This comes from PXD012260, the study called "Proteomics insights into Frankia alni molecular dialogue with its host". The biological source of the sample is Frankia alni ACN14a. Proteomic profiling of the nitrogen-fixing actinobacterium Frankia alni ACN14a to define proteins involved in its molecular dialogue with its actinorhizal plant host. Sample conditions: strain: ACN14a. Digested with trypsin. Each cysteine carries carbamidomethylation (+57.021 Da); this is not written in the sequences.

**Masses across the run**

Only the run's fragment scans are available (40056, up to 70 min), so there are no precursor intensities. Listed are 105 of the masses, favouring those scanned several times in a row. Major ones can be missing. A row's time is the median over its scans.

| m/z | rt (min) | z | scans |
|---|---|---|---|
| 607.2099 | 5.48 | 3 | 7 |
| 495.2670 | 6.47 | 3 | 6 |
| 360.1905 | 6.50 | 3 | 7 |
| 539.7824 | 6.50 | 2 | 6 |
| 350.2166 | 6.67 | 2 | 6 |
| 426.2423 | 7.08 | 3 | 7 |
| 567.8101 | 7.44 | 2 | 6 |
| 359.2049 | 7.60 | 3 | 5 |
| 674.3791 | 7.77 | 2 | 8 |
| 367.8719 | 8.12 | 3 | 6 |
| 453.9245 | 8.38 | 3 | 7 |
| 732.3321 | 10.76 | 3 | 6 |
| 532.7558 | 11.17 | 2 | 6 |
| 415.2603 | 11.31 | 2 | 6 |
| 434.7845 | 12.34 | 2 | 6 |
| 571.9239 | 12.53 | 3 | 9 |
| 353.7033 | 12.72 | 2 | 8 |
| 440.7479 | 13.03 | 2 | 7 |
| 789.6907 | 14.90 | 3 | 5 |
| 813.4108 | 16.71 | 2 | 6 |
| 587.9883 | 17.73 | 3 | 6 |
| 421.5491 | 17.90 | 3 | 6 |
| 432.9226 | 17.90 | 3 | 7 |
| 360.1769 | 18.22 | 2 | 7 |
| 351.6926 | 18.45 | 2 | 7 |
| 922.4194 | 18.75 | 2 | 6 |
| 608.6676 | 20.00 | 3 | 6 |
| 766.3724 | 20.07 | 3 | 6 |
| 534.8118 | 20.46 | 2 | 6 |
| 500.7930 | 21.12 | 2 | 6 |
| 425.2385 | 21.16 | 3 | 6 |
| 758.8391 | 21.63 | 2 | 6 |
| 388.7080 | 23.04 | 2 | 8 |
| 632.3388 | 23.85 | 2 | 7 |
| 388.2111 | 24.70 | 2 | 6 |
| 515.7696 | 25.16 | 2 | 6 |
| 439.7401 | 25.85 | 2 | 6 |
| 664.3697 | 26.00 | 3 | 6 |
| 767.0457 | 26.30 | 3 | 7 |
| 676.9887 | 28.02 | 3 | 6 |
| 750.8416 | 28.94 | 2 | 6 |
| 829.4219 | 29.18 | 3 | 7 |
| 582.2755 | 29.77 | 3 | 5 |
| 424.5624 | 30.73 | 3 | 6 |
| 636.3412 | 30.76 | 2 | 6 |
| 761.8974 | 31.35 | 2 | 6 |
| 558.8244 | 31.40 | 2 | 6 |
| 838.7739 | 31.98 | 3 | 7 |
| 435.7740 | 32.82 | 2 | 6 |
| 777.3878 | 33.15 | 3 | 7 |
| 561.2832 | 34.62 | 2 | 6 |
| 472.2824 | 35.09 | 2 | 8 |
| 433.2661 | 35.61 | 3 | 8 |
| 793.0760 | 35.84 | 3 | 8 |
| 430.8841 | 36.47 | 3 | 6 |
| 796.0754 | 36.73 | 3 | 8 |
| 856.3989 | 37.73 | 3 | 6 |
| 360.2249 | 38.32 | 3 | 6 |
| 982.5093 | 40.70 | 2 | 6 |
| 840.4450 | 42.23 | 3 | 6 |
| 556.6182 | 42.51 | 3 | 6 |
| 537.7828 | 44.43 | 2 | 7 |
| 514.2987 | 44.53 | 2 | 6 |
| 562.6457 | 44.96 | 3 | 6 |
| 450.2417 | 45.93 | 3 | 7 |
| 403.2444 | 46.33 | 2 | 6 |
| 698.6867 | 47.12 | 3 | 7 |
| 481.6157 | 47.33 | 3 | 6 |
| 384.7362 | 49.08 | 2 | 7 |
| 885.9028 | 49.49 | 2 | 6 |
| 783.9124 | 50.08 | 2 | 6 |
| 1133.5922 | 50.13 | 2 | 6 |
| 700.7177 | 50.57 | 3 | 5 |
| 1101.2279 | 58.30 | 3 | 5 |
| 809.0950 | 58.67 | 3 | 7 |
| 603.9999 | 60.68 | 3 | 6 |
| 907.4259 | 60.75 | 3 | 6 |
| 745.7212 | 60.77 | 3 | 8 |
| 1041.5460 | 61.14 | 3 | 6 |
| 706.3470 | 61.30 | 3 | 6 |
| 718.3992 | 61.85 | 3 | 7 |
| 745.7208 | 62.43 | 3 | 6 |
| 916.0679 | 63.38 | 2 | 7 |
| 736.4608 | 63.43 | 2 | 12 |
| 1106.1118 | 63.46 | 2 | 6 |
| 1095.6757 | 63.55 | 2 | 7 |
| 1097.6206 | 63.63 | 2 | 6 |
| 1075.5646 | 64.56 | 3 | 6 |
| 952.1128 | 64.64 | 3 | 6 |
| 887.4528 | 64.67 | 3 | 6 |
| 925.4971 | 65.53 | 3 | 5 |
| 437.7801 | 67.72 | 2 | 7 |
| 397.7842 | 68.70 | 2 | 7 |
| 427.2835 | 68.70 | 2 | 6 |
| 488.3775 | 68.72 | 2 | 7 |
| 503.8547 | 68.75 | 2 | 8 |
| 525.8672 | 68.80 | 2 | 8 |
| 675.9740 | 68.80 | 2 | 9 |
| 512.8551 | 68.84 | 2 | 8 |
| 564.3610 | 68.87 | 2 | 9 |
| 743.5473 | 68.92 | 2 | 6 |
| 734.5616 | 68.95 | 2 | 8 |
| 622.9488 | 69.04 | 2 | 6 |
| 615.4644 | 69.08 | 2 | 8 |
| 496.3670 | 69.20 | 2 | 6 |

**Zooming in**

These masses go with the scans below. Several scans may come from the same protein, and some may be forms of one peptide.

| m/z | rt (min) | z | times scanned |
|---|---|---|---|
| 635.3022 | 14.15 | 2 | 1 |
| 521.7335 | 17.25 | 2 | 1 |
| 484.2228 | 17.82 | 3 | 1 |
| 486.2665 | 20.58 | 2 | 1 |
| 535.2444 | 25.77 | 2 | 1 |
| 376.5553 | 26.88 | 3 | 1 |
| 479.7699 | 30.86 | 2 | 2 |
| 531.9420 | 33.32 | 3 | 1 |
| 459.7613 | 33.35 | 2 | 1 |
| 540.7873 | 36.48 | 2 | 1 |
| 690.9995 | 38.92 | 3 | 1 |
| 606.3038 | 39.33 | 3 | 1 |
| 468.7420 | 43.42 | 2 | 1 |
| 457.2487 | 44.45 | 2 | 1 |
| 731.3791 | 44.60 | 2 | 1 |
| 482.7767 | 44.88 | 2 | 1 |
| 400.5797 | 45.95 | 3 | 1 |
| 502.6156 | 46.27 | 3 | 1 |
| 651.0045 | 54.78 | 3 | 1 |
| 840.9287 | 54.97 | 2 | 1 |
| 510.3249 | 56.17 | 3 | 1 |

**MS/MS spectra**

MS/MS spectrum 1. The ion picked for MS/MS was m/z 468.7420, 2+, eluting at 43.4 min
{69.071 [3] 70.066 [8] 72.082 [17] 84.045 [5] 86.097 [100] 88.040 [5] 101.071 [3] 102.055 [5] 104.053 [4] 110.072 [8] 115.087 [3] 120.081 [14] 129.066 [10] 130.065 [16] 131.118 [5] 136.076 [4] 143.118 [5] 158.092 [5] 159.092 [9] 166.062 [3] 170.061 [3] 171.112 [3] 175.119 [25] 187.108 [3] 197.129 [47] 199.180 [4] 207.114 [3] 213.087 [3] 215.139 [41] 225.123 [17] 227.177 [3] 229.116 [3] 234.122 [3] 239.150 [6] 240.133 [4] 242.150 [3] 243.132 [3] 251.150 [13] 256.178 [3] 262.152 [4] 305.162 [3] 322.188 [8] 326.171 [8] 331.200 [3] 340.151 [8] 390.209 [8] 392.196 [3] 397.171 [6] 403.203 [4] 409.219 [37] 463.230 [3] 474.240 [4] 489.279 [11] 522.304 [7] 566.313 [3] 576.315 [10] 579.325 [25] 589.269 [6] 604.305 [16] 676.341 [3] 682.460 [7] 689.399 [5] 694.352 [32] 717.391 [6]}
Annotation:
| m/z | ion |
|---|---|
| 175.119 | y1 +R |
| 322.188 | y2 +F |
| 409.219 | y3 +S |
| 522.304 | y4 +L |
| 579.325 | y5 +G |
| 694.352 | y6 +D |
| 243.132 | b2 +EI |
| 158.092 | y1-NH3 |
| 305.162 | y2-NH3 |
| 392.196 | y3-NH3 |
| 676.341 | y6-H2O |
| 225.123 | b2-H2O |
| 340.151 | b3-H2O |
| 397.171 | b4-H2O |
| 102.055 | a1 |
| 215.139 | a2 |
| 143.118 | internal GL-CO |
| 171.112 | internal GL |
| 84.045 | imm E-H2O |
| 86.097 | imm L/I |
| 88.040 | imm D |
| 120.081 | imm F |
Putative peptide: EIDGLSFR (prob. 99%)
Further peaks fit a co-eluting peptide: LHPDLILDVQSR (3+, m/z 469.26): b2 251.150, y2 262.152, y3 390.209, b4 463.230, y4 489.279, b5 576.315, y5 604.305, b6 689.399, y6 717.391

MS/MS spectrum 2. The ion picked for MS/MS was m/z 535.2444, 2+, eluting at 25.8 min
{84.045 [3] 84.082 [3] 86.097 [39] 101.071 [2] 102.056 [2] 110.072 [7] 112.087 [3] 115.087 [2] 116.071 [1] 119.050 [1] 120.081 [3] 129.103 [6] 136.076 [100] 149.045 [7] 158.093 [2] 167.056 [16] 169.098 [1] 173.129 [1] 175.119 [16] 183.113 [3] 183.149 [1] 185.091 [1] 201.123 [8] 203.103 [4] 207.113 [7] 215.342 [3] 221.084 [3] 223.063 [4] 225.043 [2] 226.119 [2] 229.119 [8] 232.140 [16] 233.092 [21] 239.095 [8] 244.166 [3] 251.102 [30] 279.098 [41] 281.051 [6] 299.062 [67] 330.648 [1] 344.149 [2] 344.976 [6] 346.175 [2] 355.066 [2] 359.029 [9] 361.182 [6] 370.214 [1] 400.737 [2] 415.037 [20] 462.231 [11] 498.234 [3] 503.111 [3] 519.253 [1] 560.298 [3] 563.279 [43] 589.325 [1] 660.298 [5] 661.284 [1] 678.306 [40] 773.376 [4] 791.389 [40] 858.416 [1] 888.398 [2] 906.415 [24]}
Annotation:
| m/z | ion |
|---|---|
| 175.119 | y1 +R |
| 232.140 | y2 +G |
| 361.182 | y3 +E |
| 462.231 | y4 +T |
| 563.279 | y5 +T |
| 678.306 | y6 +D |
| 791.389 | y7 +L |
| 906.415 | y8 +D |
| 279.098 | b2 +YD |
| 158.093 | y1-NH3 |
| 660.298 | y6-H2O |
| 661.284 | y6-NH3 |
| 330.648 | y6-H2O^2 |
| 773.376 | y7-H2O |
| 888.398 | y8-H2O |
| 251.102 | a2 |
| 185.091 | internal TT-H2O |
| 201.123 | internal DL-CO |
| 203.103 | internal TT |
| 229.119 | internal DL |
| 84.045 | imm E-H2O |
| 86.097 | imm L/I |
| 102.056 | imm E |
| 112.087 | imm R-NH3 |
| 136.076 | imm Y |
Putative peptide: YDLDTTEGR (prob. 99%)

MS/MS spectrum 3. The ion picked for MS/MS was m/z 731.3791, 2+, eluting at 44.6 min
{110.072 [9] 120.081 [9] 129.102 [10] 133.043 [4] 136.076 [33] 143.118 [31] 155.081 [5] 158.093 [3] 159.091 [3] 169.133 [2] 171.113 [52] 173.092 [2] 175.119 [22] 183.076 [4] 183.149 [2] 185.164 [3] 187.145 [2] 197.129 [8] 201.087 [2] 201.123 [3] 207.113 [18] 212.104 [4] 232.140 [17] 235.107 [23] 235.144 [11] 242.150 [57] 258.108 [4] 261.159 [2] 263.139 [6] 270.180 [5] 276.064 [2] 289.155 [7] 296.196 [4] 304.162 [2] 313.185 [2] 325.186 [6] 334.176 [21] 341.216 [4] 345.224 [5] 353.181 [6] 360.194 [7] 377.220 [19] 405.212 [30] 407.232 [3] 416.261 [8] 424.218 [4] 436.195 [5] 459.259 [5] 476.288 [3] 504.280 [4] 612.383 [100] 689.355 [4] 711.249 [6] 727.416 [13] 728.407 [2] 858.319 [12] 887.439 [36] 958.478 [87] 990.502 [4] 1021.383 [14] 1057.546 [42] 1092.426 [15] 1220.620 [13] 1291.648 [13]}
Annotation:
| m/z | ion |
|---|---|
| 175.119 | y1 +R |
| 232.140 | y2 +G |
| 345.224 | y3 +L |
| 416.261 | y4 +A |
| 612.383 | y6 +PV |
| 727.416 | y7 +D |
| 887.439 | y8 +C |
| 958.478 | y9 +A |
| 1057.546 | y10 +V |
| 1220.620 | y11 +Y |
| 1291.648 | y12 +A |
| 171.113 | b2 +AV |
| 242.150 | b3 +A |
| 405.212 | b4 +Y |
| 504.280 | b5 +V |
| 158.093 | y1-NH3 |
| 143.118 | a2 |
| 377.220 | a4 |
| 476.288 | a5 |
| 169.133 | internal PV-CO |
| 197.129 | internal PV |
| 207.113 | internal AY-CO |
| 235.107 | internal AY |
| 235.144 | internal YV-CO |
| 263.139 | internal YV |
| 276.064 | internal CD |
| 334.176 | internal VAY |
| 341.216 | internal VALG |
| 133.043 | imm C(cam) |
| 136.076 | imm Y |
Putative peptide: AVAYVACDPVALGR (prob. 99%)
Further peaks fit a co-eluting peptide: EAGLAYFCDCTR (2+, m/z 731.81): b2 201.087, b3 258.108, y3 436.195, y6 858.319, y7 1021.383, y8 1092.426

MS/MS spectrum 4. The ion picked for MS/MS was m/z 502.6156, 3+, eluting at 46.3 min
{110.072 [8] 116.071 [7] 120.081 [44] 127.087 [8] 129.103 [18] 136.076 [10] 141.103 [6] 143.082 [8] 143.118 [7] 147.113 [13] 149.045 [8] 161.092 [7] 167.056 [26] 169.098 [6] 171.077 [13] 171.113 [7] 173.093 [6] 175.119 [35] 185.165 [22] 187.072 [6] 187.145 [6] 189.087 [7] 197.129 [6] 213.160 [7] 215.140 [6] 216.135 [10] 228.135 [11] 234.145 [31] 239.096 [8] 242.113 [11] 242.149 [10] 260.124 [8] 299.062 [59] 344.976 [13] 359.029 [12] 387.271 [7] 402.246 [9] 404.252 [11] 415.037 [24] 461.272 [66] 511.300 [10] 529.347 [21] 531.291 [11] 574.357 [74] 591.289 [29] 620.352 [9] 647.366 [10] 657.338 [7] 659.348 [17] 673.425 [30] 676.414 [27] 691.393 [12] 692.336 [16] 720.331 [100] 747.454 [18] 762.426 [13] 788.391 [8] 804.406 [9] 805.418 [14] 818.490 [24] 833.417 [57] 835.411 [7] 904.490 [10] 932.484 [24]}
Annotation:
| m/z | ion |
|---|---|
| 147.113 | y1 +K |
| 234.145 | y2 +S |
| 404.252 | y4 +GL |
| 461.272 | y5 +G |
| 574.357 | y6 +L |
| 673.425 | y7 +V |
| 591.289 | b5 |
| 720.331 | b6 +E |
| 833.417 | b7 +L |
| 932.484 | b8 +V |
| 129.103 | y1-H2O |
| 216.135 | y2-H2O |
| 692.336 | a6 |
| 805.418 | a7 |
| 904.490 | a8 |
| 143.118 | internal LG-CO |
| 171.113 | internal LG |
| 185.165 | internal LV-CO |
| 187.072 | internal GE |
| 213.160 | internal LV |
| 228.135 | internal LGG |
| 120.081 | imm F |
Putative peptide: RFTGEELVLGGLSK (prob. 99%)
Further peaks fit a co-eluting peptide: AGLAAFQLGR (2+, m/z 502.29): y1 175.119, b3 242.149, b6 531.291, y5 620.352, b7 659.348, y6 691.393, y7 762.426

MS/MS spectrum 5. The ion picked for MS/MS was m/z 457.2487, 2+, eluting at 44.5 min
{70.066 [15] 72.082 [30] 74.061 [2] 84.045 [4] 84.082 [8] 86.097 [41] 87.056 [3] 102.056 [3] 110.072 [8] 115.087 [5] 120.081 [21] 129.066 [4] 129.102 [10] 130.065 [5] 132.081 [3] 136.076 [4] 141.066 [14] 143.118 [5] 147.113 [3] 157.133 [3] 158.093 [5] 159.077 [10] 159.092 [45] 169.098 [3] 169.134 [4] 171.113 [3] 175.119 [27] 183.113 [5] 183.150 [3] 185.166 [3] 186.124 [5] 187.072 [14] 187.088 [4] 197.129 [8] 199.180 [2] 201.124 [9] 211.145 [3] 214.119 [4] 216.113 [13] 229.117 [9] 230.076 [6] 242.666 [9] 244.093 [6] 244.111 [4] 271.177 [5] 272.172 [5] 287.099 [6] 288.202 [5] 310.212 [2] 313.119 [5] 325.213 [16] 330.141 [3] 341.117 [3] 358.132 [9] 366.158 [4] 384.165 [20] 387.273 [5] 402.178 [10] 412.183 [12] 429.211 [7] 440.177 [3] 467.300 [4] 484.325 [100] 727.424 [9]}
Annotation:
| m/z | ion |
|---|---|
| 175.119 | y1 +R |
| 288.202 | y2 +L |
| 387.273 | y3 +V |
| 484.325 | y4 +P |
| 242.666 | y4^2 |
| 727.424 | y6 +GW |
| 187.072 | b2 +AD |
| 244.093 | b3 +G |
| 158.093 | y1-NH3 |
| 271.177 | y2-NH3 |
| 467.300 | y4-NH3 |
| 159.077 | a2 |
| 169.134 | internal PV-CO |
| 197.129 | internal PV |
| 310.212 | internal PVL |
| 70.066 | imm P |
| 72.082 | imm V |
| 86.097 | imm L/I |
| 159.092 | imm W |
Putative peptide: ADGWPVLR (prob. 99%)

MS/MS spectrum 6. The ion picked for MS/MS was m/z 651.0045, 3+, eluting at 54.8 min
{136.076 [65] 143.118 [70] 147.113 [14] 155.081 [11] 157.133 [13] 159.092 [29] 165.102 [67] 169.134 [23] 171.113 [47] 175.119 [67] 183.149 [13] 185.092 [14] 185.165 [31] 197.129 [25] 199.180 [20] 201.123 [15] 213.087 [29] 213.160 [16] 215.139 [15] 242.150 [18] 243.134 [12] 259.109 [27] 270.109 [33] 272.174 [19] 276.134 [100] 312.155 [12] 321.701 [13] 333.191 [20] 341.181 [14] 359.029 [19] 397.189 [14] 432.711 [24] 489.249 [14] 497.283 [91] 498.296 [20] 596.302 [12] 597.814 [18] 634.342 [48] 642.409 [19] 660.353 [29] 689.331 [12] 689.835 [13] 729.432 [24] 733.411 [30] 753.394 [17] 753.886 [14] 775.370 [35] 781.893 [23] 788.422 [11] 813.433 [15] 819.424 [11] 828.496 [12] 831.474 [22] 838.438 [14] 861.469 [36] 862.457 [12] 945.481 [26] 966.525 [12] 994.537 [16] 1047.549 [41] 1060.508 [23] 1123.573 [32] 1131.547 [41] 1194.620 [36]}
Annotation:
| m/z | ion |
|---|---|
| 175.119 | y1 +R |
| 272.174 | y2 +P |
| 497.283 | y5 +PGA |
| 634.342 | y6 +H |
| 733.411 | y7 +V |
| 861.469 | y8 +Q |
| 1047.549 | y9 +W |
| 1194.620 | y10 +F |
| 597.814 | y10^2 |
| 781.893 | y14^2 |
| 838.438 | y15^2 +L |
| 276.134 | b2 +FQ |
| 259.109 | b2-NH3 |
| 270.109 | internal GPD |
| 312.155 | internal PDV |
| 159.092 | imm W |
Putative peptide: FQLGPDVFWQVHPGAPR (prob. 99%)

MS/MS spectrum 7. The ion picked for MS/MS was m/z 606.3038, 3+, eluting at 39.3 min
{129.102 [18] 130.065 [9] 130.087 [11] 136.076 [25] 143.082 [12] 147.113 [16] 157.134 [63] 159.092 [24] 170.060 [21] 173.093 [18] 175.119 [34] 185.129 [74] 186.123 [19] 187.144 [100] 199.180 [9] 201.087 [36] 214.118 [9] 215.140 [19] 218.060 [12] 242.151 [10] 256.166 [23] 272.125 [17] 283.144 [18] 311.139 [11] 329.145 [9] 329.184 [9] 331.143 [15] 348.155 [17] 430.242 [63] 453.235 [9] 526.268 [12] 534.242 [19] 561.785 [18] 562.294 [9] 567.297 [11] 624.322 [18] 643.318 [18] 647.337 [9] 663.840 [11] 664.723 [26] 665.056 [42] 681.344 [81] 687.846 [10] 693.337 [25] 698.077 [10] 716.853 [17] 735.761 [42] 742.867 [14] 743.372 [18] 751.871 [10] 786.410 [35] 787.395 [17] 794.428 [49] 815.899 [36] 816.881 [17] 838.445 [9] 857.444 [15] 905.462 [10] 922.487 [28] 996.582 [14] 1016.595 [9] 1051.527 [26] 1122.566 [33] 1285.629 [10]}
Annotation:
| m/z | ion |
|---|---|
| 175.119 | y1 +R |
| 430.242 | y4 +PSA |
| 567.297 | y5 +H |
| 624.322 | y6 +G |
| 681.344 | y7 +G |
| 794.428 | y8 +L |
| 922.487 | y9 +Q |
| 1051.527 | y10 +E |
| 526.268 | y10^2 |
| 1122.566 | y11 +A |
| 561.785 | y11^2 |
| 1285.629 | y12 +Y |
| 643.318 | y12^2 |
| 716.853 | y13^2 +F |
| 185.129 | b2 +IA |
| 256.166 | b3 +A |
| 742.867 | b14^2 |
| 905.462 | y9-NH3 |
| 453.235 | y9-NH3^2 |
| 157.134 | a2 |
| 143.082 | internal AA |
| 173.093 | internal AE-CO |
| 201.087 | internal AE |
| 242.151 | internal QL |
| 272.125 | internal AAE |
| 283.144 | internal FY-CO |
| 311.139 | internal FY |
| 329.145 | internal AEQ |
| 348.155 | internal AEF |
| 136.076 | imm Y |
| 743.372 | b14^2 M+1 |
Putative peptide: IAAEFYAEQLGGHPSAR (prob. 99%)

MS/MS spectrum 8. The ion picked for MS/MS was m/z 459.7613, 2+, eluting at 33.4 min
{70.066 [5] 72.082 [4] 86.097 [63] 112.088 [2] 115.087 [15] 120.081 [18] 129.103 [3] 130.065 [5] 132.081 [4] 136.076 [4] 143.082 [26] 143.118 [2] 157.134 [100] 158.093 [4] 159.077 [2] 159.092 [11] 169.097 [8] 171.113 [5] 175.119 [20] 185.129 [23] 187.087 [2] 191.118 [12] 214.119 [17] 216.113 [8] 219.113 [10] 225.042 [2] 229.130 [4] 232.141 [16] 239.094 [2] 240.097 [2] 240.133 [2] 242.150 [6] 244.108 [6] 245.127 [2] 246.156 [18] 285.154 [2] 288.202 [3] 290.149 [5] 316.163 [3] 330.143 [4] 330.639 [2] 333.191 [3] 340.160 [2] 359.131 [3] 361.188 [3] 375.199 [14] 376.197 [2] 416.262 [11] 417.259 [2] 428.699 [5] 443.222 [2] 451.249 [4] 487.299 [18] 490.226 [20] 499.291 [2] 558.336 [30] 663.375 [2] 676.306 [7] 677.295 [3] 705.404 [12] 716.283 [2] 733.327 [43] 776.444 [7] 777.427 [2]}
Annotation:
| m/z | ion |
|---|---|
| 175.119 | y1 +R |
| 246.156 | y2 +A |
| 416.262 | y4 +GL |
| 487.299 | y5 +A |
| 558.336 | y6 +A |
| 705.404 | y7 +F |
| 776.444 | y8 +A |
| 143.082 | b2 +AA |
| 214.119 | b3 +A |
| 361.188 | b4 +F |
| 158.093 | y1-NH3 |
| 229.130 | y2-NH3 |
| 115.087 | a2 |
| 333.191 | a4 |
| 451.249 | p-NH3^2 |
| 143.118 | internal GL-CO |
| 171.113 | internal GL |
| 191.118 | internal AF-CO |
| 219.113 | internal AF |
| 290.149 | internal AAF |
| 86.097 | imm L/I |
| 112.088 | imm R-NH3 |
| 120.081 | imm F |
Putative peptide: AAAFAAGLAR (prob. 99%)
Further peaks fit a co-eluting peptide: ALGWDEAR (2+, m/z 459.23): b2 185.129, b3 242.150, y3 375.199, y4 490.226, y5 676.306, y6 733.327

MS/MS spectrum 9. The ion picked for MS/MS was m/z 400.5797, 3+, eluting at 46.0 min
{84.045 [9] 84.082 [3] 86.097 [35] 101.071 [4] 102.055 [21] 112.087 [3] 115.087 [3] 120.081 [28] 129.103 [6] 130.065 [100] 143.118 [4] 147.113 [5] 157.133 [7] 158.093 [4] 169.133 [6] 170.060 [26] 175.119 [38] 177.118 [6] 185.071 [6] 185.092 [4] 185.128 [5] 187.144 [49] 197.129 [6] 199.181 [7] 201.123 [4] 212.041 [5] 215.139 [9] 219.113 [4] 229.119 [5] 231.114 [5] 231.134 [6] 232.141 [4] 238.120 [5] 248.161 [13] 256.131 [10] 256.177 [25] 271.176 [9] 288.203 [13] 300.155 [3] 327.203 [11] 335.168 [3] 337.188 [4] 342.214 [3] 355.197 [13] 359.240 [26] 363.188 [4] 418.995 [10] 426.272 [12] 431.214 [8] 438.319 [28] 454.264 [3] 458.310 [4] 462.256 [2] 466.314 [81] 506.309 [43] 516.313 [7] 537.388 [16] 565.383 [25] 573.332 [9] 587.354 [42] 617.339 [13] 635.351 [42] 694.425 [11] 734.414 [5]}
Annotation:
| m/z | ion |
|---|---|
| 175.119 | y1 +R |
| 288.203 | y2 +I |
| 359.240 | y3 +A |
| 506.309 | y4 +F |
| 635.351 | y5 +E |
| 734.414 | y6 +V |
| 256.177 | b2 +RV |
| 177.118 | b3^2 +P |
| 466.314 | b4 +L |
| 565.383 | b5 +V |
| 694.425 | b6 +E |
| 158.093 | y1-NH3 |
| 271.176 | y2-NH3 |
| 342.214 | y3-NH3 |
| 617.339 | y5-H2O |
| 120.081 | b2-NH3^2 |
| 438.319 | a4 |
| 537.388 | a5 |
| 157.133 | internal AI-CO |
| 169.133 | internal VP-CO |
| 185.128 | internal AI |
| 197.129 | internal VP |
| 201.123 | internal VE-CO |
| 219.113 | internal FA |
| 229.119 | internal VE |
| 84.045 | imm E-H2O |
| 86.097 | imm L/I |
| 102.055 | imm E |
| 112.087 | imm R-NH3 |
Putative peptide: RVPLVEFAIR (prob. 99%)

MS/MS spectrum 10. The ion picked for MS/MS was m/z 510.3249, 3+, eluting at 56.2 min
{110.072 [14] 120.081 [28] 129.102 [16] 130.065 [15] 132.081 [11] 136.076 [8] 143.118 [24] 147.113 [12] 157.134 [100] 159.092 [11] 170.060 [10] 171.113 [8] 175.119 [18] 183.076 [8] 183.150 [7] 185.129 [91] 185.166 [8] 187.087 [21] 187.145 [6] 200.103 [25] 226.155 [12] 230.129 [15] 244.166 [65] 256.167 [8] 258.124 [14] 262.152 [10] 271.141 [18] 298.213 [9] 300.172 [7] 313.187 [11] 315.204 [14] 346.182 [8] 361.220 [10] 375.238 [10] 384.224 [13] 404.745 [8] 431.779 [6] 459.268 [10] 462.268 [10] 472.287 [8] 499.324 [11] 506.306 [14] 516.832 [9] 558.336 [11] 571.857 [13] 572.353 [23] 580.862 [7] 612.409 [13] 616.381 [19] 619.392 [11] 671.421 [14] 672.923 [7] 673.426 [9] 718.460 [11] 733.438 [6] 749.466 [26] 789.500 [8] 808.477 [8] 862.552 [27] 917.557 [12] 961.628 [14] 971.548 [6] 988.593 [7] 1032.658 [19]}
Annotation:
| m/z | ion |
|---|---|
| 147.113 | y1 +K |
| 244.166 | y2 +P |
| 315.204 | y3 +A |
| 499.324 | y5 +AL |
| 612.409 | y6 +L |
| 749.466 | y7 +H |
| 375.238 | y7^2 |
| 862.552 | y8 +I |
| 431.779 | y8^2 |
| 961.628 | y9 +V |
| 1032.658 | y10 +A |
| 516.832 | y10^2 |
| 580.862 | y11^2 +Q |
| 616.381 | y12^2 +A |
| 672.923 | y13^2 +L |
| 185.129 | b2 +LA |
| 298.213 | b3 +L |
| 917.557 | b9 |
| 129.102 | y1-H2O |
| 226.155 | y2-H2O |
| 572.353 | y11-NH3^2 |
| 157.134 | a2 |
| 143.118 | internal AV-CO |
| 171.113 | internal AV |
| 200.103 | internal AQ |
| 256.167 | internal ALA |
| 271.141 | internal AQA |
| 313.187 | internal LAQ |
| 384.224 | internal ALAQ |
| 110.072 | imm H |
| 673.426 | y13^2 M+1 |
Putative peptide: LALAQAVIHLALAPK (prob. 99%)
Further peaks fit a co-eluting peptide: AWLWYHLVIGGGR (3+, m/z 509.95): y1 175.119, b2 258.124, y4 346.182, y5 459.268, y6 558.336, y7 671.421, y8 808.477, y9 971.548

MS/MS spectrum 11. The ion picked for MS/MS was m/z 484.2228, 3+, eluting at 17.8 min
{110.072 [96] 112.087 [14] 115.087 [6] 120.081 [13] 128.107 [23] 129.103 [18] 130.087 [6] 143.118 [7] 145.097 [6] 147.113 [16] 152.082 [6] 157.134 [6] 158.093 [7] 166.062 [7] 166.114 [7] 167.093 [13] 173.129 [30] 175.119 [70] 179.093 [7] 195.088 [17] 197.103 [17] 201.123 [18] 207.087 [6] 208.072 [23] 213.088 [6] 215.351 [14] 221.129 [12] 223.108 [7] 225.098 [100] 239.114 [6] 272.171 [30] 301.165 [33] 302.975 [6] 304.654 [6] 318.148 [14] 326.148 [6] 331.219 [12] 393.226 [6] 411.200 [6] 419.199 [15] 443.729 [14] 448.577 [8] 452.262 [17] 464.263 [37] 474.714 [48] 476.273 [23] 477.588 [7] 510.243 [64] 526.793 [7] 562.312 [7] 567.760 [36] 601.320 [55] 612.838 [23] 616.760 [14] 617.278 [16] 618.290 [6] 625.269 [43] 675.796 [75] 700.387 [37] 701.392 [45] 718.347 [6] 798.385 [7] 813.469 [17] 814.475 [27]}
Annotation:
| m/z | ion |
|---|---|
| 175.119 | y1 +R |
| 510.243 | y7^2 |
| 567.760 | y8^2 +D |
| 625.269 | y9^2 +D |
| 675.796 | y10^2 +T |
| 201.123 | b2 +VT |
| 158.093 | y1-NH3 |
| 616.760 | y9-NH3^2 |
| 173.129 | a2 |
| 110.072 | imm H |
| 112.087 | imm R-NH3 |
Putative peptide: VTDDSHDRYWR isolated at M+1 (prob. 99%)

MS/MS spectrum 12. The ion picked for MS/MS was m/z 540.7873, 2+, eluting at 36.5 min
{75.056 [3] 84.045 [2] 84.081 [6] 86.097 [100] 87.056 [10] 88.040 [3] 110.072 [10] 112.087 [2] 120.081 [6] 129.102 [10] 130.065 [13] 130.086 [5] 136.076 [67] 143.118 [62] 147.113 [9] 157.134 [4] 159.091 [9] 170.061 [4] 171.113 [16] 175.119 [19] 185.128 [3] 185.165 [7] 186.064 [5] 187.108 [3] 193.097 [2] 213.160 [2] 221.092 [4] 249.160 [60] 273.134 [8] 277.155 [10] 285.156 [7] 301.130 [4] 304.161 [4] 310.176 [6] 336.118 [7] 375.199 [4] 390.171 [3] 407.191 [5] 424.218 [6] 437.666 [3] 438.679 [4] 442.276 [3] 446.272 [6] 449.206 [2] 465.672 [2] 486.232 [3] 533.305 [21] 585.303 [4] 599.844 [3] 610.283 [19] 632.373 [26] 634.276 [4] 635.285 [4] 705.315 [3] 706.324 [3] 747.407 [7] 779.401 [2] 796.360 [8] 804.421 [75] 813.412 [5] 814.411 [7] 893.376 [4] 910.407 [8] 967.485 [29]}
Annotation:
| m/z | ion |
|---|---|
| 175.119 | y1 +R |
| 446.272 | y4 +GLT |
| 533.305 | y5 +S |
| 632.373 | y6 +V |
| 747.407 | y7 +D |
| 804.421 | y8 +G |
| 967.485 | y9 +Y |
| 277.155 | b2 +IY |
| 449.206 | b4 +GD |
| 249.160 | a2 |
| 187.108 | internal VS |
| 193.097 | internal YG-CO |
| 221.092 | internal YG |
| 336.118 | internal YGD |
| 86.097 | imm L/I |
| 88.040 | imm D |
| 112.087 | imm R-NH3 |
| 136.076 | imm Y |
Putative peptide: IYGDVSGLTR (prob. 99%)
Further peaks fit a co-eluting peptide: GINWADNYK (2+, m/z 540.76): y1 147.113, b2 171.113, b3 285.156, y2 310.176, y3 424.218, y5 610.283, y6 796.360, y7 910.407

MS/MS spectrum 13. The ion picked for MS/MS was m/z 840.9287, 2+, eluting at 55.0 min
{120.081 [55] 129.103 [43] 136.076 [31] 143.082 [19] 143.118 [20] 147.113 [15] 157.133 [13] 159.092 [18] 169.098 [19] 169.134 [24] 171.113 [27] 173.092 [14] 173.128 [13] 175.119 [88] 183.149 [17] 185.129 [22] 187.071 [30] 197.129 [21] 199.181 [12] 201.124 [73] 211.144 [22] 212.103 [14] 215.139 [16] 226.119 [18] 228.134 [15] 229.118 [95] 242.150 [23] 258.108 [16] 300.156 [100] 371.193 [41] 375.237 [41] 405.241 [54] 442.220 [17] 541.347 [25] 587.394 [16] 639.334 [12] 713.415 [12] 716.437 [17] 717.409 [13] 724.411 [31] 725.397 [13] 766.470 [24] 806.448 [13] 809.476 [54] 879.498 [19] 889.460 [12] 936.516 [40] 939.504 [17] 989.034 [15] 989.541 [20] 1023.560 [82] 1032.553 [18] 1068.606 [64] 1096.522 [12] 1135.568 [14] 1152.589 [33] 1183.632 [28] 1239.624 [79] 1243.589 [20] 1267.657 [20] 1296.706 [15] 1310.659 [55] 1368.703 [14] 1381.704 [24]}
Annotation:
| m/z | ion |
|---|---|
| 175.119 | y1 +R |
| 375.237 | y3 +SL |
| 587.394 | y5 +LV |
| 716.437 | y6 +E |
| 879.498 | y7 +Y |
| 936.516 | y8 +G |
| 1023.560 | y9 +S |
| 1152.589 | y10 +E |
| 1239.624 | y11 +S |
| 1310.659 | y12 +A |
| 1381.704 | y13 +A |
| 229.118 | b2 +DL |
| 300.156 | b3 +A |
| 371.193 | b4 +A |
| 1135.568 | y10-NH3 |
| 201.124 | a2 |
| 143.082 | internal AA |
| 157.133 | internal LA-CO |
| 185.129 | internal LA |
| 136.076 | imm Y |
Putative peptide: DLAAASESGYELVSLR (prob. 99%)

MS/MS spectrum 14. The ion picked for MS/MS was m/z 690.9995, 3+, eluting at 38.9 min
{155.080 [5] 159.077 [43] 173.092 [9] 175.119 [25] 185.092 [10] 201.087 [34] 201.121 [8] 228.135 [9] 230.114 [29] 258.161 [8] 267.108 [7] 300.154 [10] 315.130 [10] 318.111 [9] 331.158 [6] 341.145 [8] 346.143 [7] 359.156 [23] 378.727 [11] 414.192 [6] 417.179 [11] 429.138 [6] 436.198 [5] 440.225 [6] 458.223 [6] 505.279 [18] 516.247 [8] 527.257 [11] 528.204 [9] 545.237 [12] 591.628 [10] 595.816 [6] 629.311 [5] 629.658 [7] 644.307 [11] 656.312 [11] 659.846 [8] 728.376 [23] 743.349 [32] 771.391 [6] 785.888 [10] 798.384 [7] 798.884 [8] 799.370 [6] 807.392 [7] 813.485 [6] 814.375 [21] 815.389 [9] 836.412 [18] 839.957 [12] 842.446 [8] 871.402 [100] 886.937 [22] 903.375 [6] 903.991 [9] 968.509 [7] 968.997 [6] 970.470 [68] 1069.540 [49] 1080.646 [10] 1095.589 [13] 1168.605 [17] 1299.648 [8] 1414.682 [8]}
Annotation:
| m/z | ion |
|---|---|
| 175.119 | y1 +R |
| 656.312 | y6 |
| 743.349 | y7 +S |
| 814.375 | y8 +A |
| 871.402 | y9 +G |
| 970.470 | y10 +V |
| 1069.540 | y11 +V |
| 1168.605 | y12 +V |
| 1299.648 | y13 +M |
| 1414.682 | y14 +D |
| 807.392 | y16^2 +QA |
| 159.077 | b2 +SA |
| 230.114 | b3 +A |
| 359.156 | b4 +E |
| 458.223 | b5 +V |
| 798.384 | y16-H2O^2 |
| 341.145 | b4-H2O |
| 173.092 | internal AE-CO |
| 201.087 | internal AE |
| 228.135 | internal VQ |
| 300.154 | internal AEV |
| 315.130 | internal QAD |
| 318.111 | internal ADM |
| 346.143 | internal DMV |
| 417.179 | internal ADMV |
| 798.884 | y16-H2O^2 M+1 |
Putative peptide: SAAEVQADMVVVGASESAGHR (prob. 99%)

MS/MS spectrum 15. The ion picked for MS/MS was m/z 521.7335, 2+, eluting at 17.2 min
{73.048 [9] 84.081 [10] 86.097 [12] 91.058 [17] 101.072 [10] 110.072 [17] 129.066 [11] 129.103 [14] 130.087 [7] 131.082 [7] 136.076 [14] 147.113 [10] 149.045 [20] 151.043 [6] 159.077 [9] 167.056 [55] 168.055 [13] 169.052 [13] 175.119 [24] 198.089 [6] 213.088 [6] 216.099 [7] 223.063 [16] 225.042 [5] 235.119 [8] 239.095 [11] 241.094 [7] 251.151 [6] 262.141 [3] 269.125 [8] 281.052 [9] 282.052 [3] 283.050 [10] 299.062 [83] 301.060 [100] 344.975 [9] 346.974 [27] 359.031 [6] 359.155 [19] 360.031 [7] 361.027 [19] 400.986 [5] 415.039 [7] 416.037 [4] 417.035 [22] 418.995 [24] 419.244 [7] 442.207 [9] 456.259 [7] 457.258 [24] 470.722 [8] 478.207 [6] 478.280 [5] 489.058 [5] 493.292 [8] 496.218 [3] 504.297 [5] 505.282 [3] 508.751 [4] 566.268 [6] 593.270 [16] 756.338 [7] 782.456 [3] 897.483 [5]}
Annotation:
| m/z | ion |
|---|---|
| 359.155 | y3 +PDQ |
| 496.218 | y4 +H |
| 593.270 | y5 +P |
| 756.338 | y6 +Y |
| 129.066 | b2 +GA |
| 216.099 | b3 +S |
| 478.207 | y4-H2O |
| 198.089 | b3-H2O |
| 269.125 | b4-H2O |
| 101.072 | a2 |
| 110.072 | imm H |
| 136.076 | imm Y |
Putative peptide: GASAYPHPDQ (prob. 90%)

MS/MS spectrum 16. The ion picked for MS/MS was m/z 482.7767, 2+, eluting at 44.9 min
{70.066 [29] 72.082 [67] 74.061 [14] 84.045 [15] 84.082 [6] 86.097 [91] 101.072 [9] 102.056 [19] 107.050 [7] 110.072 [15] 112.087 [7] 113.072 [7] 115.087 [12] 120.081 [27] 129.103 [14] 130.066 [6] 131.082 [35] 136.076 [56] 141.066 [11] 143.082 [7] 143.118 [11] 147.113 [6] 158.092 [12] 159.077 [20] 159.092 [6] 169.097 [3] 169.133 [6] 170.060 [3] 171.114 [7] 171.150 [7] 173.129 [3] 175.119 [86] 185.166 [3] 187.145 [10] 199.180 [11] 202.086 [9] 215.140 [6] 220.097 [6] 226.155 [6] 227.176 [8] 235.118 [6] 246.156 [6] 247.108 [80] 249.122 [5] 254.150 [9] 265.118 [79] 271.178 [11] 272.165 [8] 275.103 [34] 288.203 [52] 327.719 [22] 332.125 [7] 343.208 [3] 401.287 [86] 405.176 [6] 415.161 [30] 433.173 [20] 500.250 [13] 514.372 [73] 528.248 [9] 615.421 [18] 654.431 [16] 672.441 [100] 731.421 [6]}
Annotation:
| m/z | ion |
|---|---|
| 175.119 | y1 +R |
| 288.203 | y2 +L |
| 401.287 | y3 +L |
| 514.372 | y4 +L |
| 615.421 | y5 +T |
| 672.441 | y6 +G |
| 158.092 | y1-NH3 |
| 271.178 | y2-NH3 |
| 654.431 | y6-H2O |
| 327.719 | y6-H2O^2 |
| 275.103 | b2-H2O |
| 332.125 | b3-H2O |
| 433.173 | b4-H2O |
| 102.056 | a1 |
| 265.118 | a2 |
| 131.082 | internal GT-CO |
| 141.066 | internal GT-H2O |
| 159.077 | internal GT |
| 187.145 | internal TL-CO |
| 199.180 | internal LL-CO |
| 215.140 | internal TL |
| 227.176 | internal LL |
| 74.061 | imm T |
| 84.045 | imm E-H2O |
| 86.097 | imm L/I |
| 112.087 | imm R-NH3 |
| 136.076 | imm Y |
Putative peptide: EYGTLLLR (prob. 99%)

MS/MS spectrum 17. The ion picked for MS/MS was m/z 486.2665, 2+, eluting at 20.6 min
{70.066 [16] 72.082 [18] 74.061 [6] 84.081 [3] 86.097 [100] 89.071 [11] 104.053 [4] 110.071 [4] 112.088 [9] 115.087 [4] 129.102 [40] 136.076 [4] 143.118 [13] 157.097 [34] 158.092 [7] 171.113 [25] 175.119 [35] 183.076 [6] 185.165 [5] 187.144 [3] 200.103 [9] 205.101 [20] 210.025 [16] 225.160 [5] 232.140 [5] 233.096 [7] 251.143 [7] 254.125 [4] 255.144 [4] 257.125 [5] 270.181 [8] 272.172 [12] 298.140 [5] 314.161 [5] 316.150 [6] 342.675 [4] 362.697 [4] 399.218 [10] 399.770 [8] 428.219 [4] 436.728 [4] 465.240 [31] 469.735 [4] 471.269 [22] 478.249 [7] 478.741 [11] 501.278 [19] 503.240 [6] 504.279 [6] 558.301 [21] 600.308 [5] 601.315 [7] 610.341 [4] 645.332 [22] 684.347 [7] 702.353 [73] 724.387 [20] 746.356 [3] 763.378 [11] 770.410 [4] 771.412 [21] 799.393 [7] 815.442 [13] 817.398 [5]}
Annotation:
| m/z | ion |
|---|---|
| 175.119 | y1 +R |
| 232.140 | y2 +G |
| 501.278 | y5 +PTA |
| 251.143 | y5^2 |
| 558.301 | y6 +G |
| 645.332 | y7 +S |
| 702.353 | y8 +G |
| 815.442 | y9 +I |
| 157.097 | b2 +GV |
| 270.181 | b3 +I |
| 158.092 | y1-NH3 |
| 314.161 | y7-H2O^2 |
| 684.347 | y8-H2O |
| 342.675 | y8-H2O^2 |
| 399.218 | y9-H2O^2 |
| 129.102 | a2 |
| 143.118 | internal IG-CO |
| 171.113 | internal IG |
| 70.066 | imm P |
| 72.082 | imm V |
| 74.061 | imm T |
| 86.097 | imm L/I |
| 112.088 | imm R-NH3 |
Putative peptide: GVIGSGPTAGR (prob. 99%)

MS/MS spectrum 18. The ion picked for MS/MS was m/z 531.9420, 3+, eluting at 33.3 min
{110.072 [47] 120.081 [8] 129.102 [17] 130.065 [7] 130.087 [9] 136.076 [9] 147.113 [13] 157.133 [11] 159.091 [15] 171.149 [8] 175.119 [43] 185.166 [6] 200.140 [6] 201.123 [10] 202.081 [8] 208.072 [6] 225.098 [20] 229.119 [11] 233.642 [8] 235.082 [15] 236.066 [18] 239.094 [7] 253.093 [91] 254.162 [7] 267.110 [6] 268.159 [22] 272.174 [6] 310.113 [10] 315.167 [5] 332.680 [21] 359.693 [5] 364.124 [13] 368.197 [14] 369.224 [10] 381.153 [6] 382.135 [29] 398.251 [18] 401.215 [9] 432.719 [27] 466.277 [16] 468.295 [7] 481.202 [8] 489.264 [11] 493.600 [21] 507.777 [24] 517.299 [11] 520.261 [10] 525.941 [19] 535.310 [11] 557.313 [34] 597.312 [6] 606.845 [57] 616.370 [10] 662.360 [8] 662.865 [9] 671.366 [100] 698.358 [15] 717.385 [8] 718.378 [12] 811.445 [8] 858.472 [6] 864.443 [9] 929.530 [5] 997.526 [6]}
Annotation:
| m/z | ion |
|---|---|
| 175.119 | y1 +R |
| 401.215 | y3 +PE |
| 557.313 | y4 +R |
| 507.777 | y8^2 |
| 606.845 | y10^2 +VV |
| 671.366 | y11^2 +E |
| 493.600 | y12^3 +H |
| 253.093 | b2 +DH |
| 382.135 | b3 +E |
| 481.202 | b4 +V |
| 597.312 | b10^2 |
| 698.358 | y6-NH3 |
| 811.445 | y7-NH3 |
| 997.526 | y8-NH3 |
| 662.360 | y11-H2O^2 |
| 235.082 | b2-H2O |
| 364.124 | b3-H2O |
| 225.098 | a2 |
| 525.941 | p-H2O^3 |
| 201.123 | internal EV-CO |
| 229.119 | internal EV |
| 254.162 | internal RP |
| 267.110 | internal HE |
| 110.072 | imm H |
| 159.091 | imm W |
| 662.865 | y11-H2O^2 M+1 |
Putative peptide: DHEVVWLTGRPER (prob. 99%)

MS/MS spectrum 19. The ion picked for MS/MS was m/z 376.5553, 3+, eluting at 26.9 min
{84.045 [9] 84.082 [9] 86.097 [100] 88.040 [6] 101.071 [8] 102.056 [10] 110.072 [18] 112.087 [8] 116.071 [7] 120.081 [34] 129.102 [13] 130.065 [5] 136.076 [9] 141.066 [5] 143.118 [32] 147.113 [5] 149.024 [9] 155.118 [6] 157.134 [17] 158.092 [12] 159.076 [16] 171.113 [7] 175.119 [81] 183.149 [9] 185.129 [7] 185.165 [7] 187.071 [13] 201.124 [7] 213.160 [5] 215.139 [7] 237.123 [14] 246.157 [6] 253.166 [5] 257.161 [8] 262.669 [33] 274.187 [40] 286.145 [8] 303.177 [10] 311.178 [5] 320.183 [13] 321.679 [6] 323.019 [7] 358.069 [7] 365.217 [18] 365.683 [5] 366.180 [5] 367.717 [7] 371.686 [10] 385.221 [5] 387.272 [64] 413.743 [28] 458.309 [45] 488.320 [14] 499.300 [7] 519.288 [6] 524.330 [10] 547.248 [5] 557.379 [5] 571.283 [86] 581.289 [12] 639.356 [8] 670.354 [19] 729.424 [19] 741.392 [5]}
Annotation:
| m/z | ion |
|---|---|
| 175.119 | y1 +R |
| 274.187 | y2 +V |
| 387.272 | y3 +L |
| 458.309 | y4 +A |
| 557.379 | y5 +V |
| 385.221 | b3 +IRD |
| 571.283 | b5 +AD |
| 286.145 | b5^2 |
| 670.354 | b6 +V |
| 741.392 | b7 +A |
| 158.092 | y1-NH3 |
| 257.161 | y2-NH3 |
| 253.166 | b2-NH3 |
| 143.118 | internal VA-CO |
| 157.134 | internal AL-CO |
| 159.076 | internal DA-CO |
| 171.113 | internal VA |
| 185.129 | internal AL |
| 185.165 | internal LV-CO |
| 187.071 | internal DA |
| 213.160 | internal LV |
| 86.097 | imm L/I |
| 88.040 | imm D |
| 112.087 | imm R-NH3 |
Putative peptide: IRDADVALVR (prob. 99%)

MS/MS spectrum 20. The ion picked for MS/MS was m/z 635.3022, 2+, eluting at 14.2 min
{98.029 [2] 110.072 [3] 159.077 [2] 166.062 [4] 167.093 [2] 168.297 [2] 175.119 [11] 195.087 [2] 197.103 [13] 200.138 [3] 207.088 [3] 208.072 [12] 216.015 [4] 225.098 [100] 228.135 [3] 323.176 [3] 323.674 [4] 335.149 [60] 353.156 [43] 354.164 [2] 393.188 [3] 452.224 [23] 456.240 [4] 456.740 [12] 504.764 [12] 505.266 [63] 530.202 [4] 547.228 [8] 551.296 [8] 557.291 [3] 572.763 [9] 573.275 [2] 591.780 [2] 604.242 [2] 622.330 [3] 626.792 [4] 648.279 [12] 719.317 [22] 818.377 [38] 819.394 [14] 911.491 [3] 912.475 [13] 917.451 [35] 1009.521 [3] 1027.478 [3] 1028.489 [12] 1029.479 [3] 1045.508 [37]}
Annotation:
| m/z | ion |
|---|---|
| 175.119 | y1 +R |
| 335.149 | y2 +C |
| 547.228 | y4 +PD |
| 648.279 | y5 +T |
| 719.317 | y6 +A |
| 818.377 | y7 +V |
| 917.451 | y8 +V |
| 1045.508 | y9 +Q |
| 225.098 | b2 +SH |
| 353.156 | b3 +Q |
| 452.224 | b4 +V |
| 551.296 | b5 +V |
| 622.330 | b6 +A |
| 530.202 | y4-NH3 |
| 1028.489 | y9-NH3 |
| 207.088 | b2-H2O |
| 197.103 | a2 |
| 626.792 | p-NH3^2 |
| 200.138 | internal QV-CO |
| 228.135 | internal QV |
| 110.072 | imm H |
Putative peptide: SHQVVATPDCR (prob. 99%)

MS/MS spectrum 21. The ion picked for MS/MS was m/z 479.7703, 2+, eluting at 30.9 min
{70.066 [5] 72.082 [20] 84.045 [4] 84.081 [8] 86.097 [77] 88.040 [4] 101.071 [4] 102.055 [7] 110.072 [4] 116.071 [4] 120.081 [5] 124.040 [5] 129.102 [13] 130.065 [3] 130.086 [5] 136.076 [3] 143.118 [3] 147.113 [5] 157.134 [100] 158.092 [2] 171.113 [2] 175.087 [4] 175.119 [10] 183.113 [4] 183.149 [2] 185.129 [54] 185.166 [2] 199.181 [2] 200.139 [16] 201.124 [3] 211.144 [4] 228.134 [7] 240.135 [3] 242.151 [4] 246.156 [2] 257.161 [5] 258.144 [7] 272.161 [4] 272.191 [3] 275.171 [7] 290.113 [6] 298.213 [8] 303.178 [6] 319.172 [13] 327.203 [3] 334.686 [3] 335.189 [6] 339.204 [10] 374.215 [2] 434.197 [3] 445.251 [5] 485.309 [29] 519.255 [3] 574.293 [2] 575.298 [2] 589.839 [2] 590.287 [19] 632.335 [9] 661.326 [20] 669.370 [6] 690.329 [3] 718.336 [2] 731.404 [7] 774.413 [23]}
Annotation:
| m/z | ion |
|---|---|
| 175.119 | y1 +R |
| 319.172 | y3 +GS |
| 434.197 | y4 +D |
| 590.287 | y6 +GV |
| 661.326 | y7 +A |
| 774.413 | y8 +L |
| 185.129 | b2 +AI |
| 298.213 | b3 +L |
| 158.092 | y1-NH3 |
| 157.134 | a2 |
| 242.151 | internal LAG |
| 72.082 | imm V |
| 86.097 | imm L/I |
| 88.040 | imm D |
Putative peptide: AILAGVDGSR (prob. 99%)
Further peaks fit a co-eluting peptide: NLVLTDGAR (2+, m/z 479.77): b2 228.134, y2 246.156, y3 303.178, b3 327.203, y5 519.255, y6 632.335, y7 731.404

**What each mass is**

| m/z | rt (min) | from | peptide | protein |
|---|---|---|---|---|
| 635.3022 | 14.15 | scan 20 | SHQVVATPDCR | RNA methyltransferase (Q0RNZ9) |
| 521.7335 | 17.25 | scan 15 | GASAYPHPDQ | RNA methyltransferase (Q0RNZ9) |
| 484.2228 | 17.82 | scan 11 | VTDDSHDRYWR isolated at M+1 | RNA methyltransferase (Q0RNZ9) |
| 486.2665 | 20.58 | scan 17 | GVIGSGPTAGR | RNA methyltransferase (Q0RNZ9) |
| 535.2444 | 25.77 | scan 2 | YDLDTTEGR | dnaG |
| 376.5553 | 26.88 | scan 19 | IRDADVALVR | dnaG |
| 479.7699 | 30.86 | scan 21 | AILAGVDGSR | UspA domain-containing protein (Q0RED7) |
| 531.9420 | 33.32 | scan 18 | DHEVVWLTGRPER | Polynucleotide kinase PNKP phosphatase domain-containing protein (Q0RNG1) |
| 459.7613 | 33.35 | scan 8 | AAAFAAGLAR | UspA domain-containing protein (Q0RED7) |
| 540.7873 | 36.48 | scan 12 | IYGDVSGLTR | Acetoacetate decarboxylase (Q0RL31) |
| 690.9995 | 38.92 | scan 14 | SAAEVQADMVVVGASESAGHR | UspA domain-containing protein (Q0RED7) |
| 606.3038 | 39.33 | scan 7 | IAAEFYAEQLGGHPSAR | dnaG |
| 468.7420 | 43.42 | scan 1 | EIDGLSFR | dnaG |
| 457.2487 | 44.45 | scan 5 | ADGWPVLR | Polynucleotide kinase PNKP phosphatase domain-containing protein (Q0RNG1) |
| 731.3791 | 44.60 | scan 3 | AVAYVACDPVALGR | RNA methyltransferase (Q0RNZ9) |
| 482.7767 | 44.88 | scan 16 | EYGTLLLR | Acetoacetate decarboxylase (Q0RL31) |
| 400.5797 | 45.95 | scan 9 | RVPLVEFAIR | dnaG |
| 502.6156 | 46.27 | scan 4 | RFTGEELVLGGLSK | dnaG |
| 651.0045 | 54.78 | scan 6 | FQLGPDVFWQVHPGAPR | RNA methyltransferase (Q0RNZ9) |
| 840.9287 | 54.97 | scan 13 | DLAAASESGYELVSLR | RNA methyltransferase (Q0RNZ9) |
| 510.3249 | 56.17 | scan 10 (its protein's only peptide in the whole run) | LALAQAVIHLALAPK | Polynucleotide enzyme with nucleotide triphosphate hydrolase domain (Q0RF62) (rests on one peptide) |

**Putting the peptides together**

- Scans 1, 2, 4, 7, 9 and 19: 6 peptides of DNA primase (dnaG, Q0RP59). These scans cover residues 79-88, 151-158, 197-213, 252-265, 450-459 and 465-473 of its 703 residues.
- Scans 3, 6, 11, 13, 15, 17 and 20: 7 peptides of RNA methyltransferase (FRAAL2087, Q0RNZ9). These scans cover residues 114-124, 279-289, 346-362, 441-451, 479-508 and 572-581 of its 581 residues.
- Scans 5 and 18: 2 peptides of Polynucleotide kinase PNKP phosphatase domain-containing protein (FRAAL2278, Q0RNG1). These scans cover residues 59-71 and 134-141 of its 161 residues.
- Scans 8, 14 and 21: 3 peptides of UspA domain-containing protein (FRAAL5540, Q0RED7). These scans cover residues 24-33, 38-47 and 118-138 of its 159 residues.
- Scans 12 and 16: 2 peptides of Acetoacetate decarboxylase (FRAAL3130, Q0RL31). These scans cover residues 119-128 and 139-146 of its 257 residues.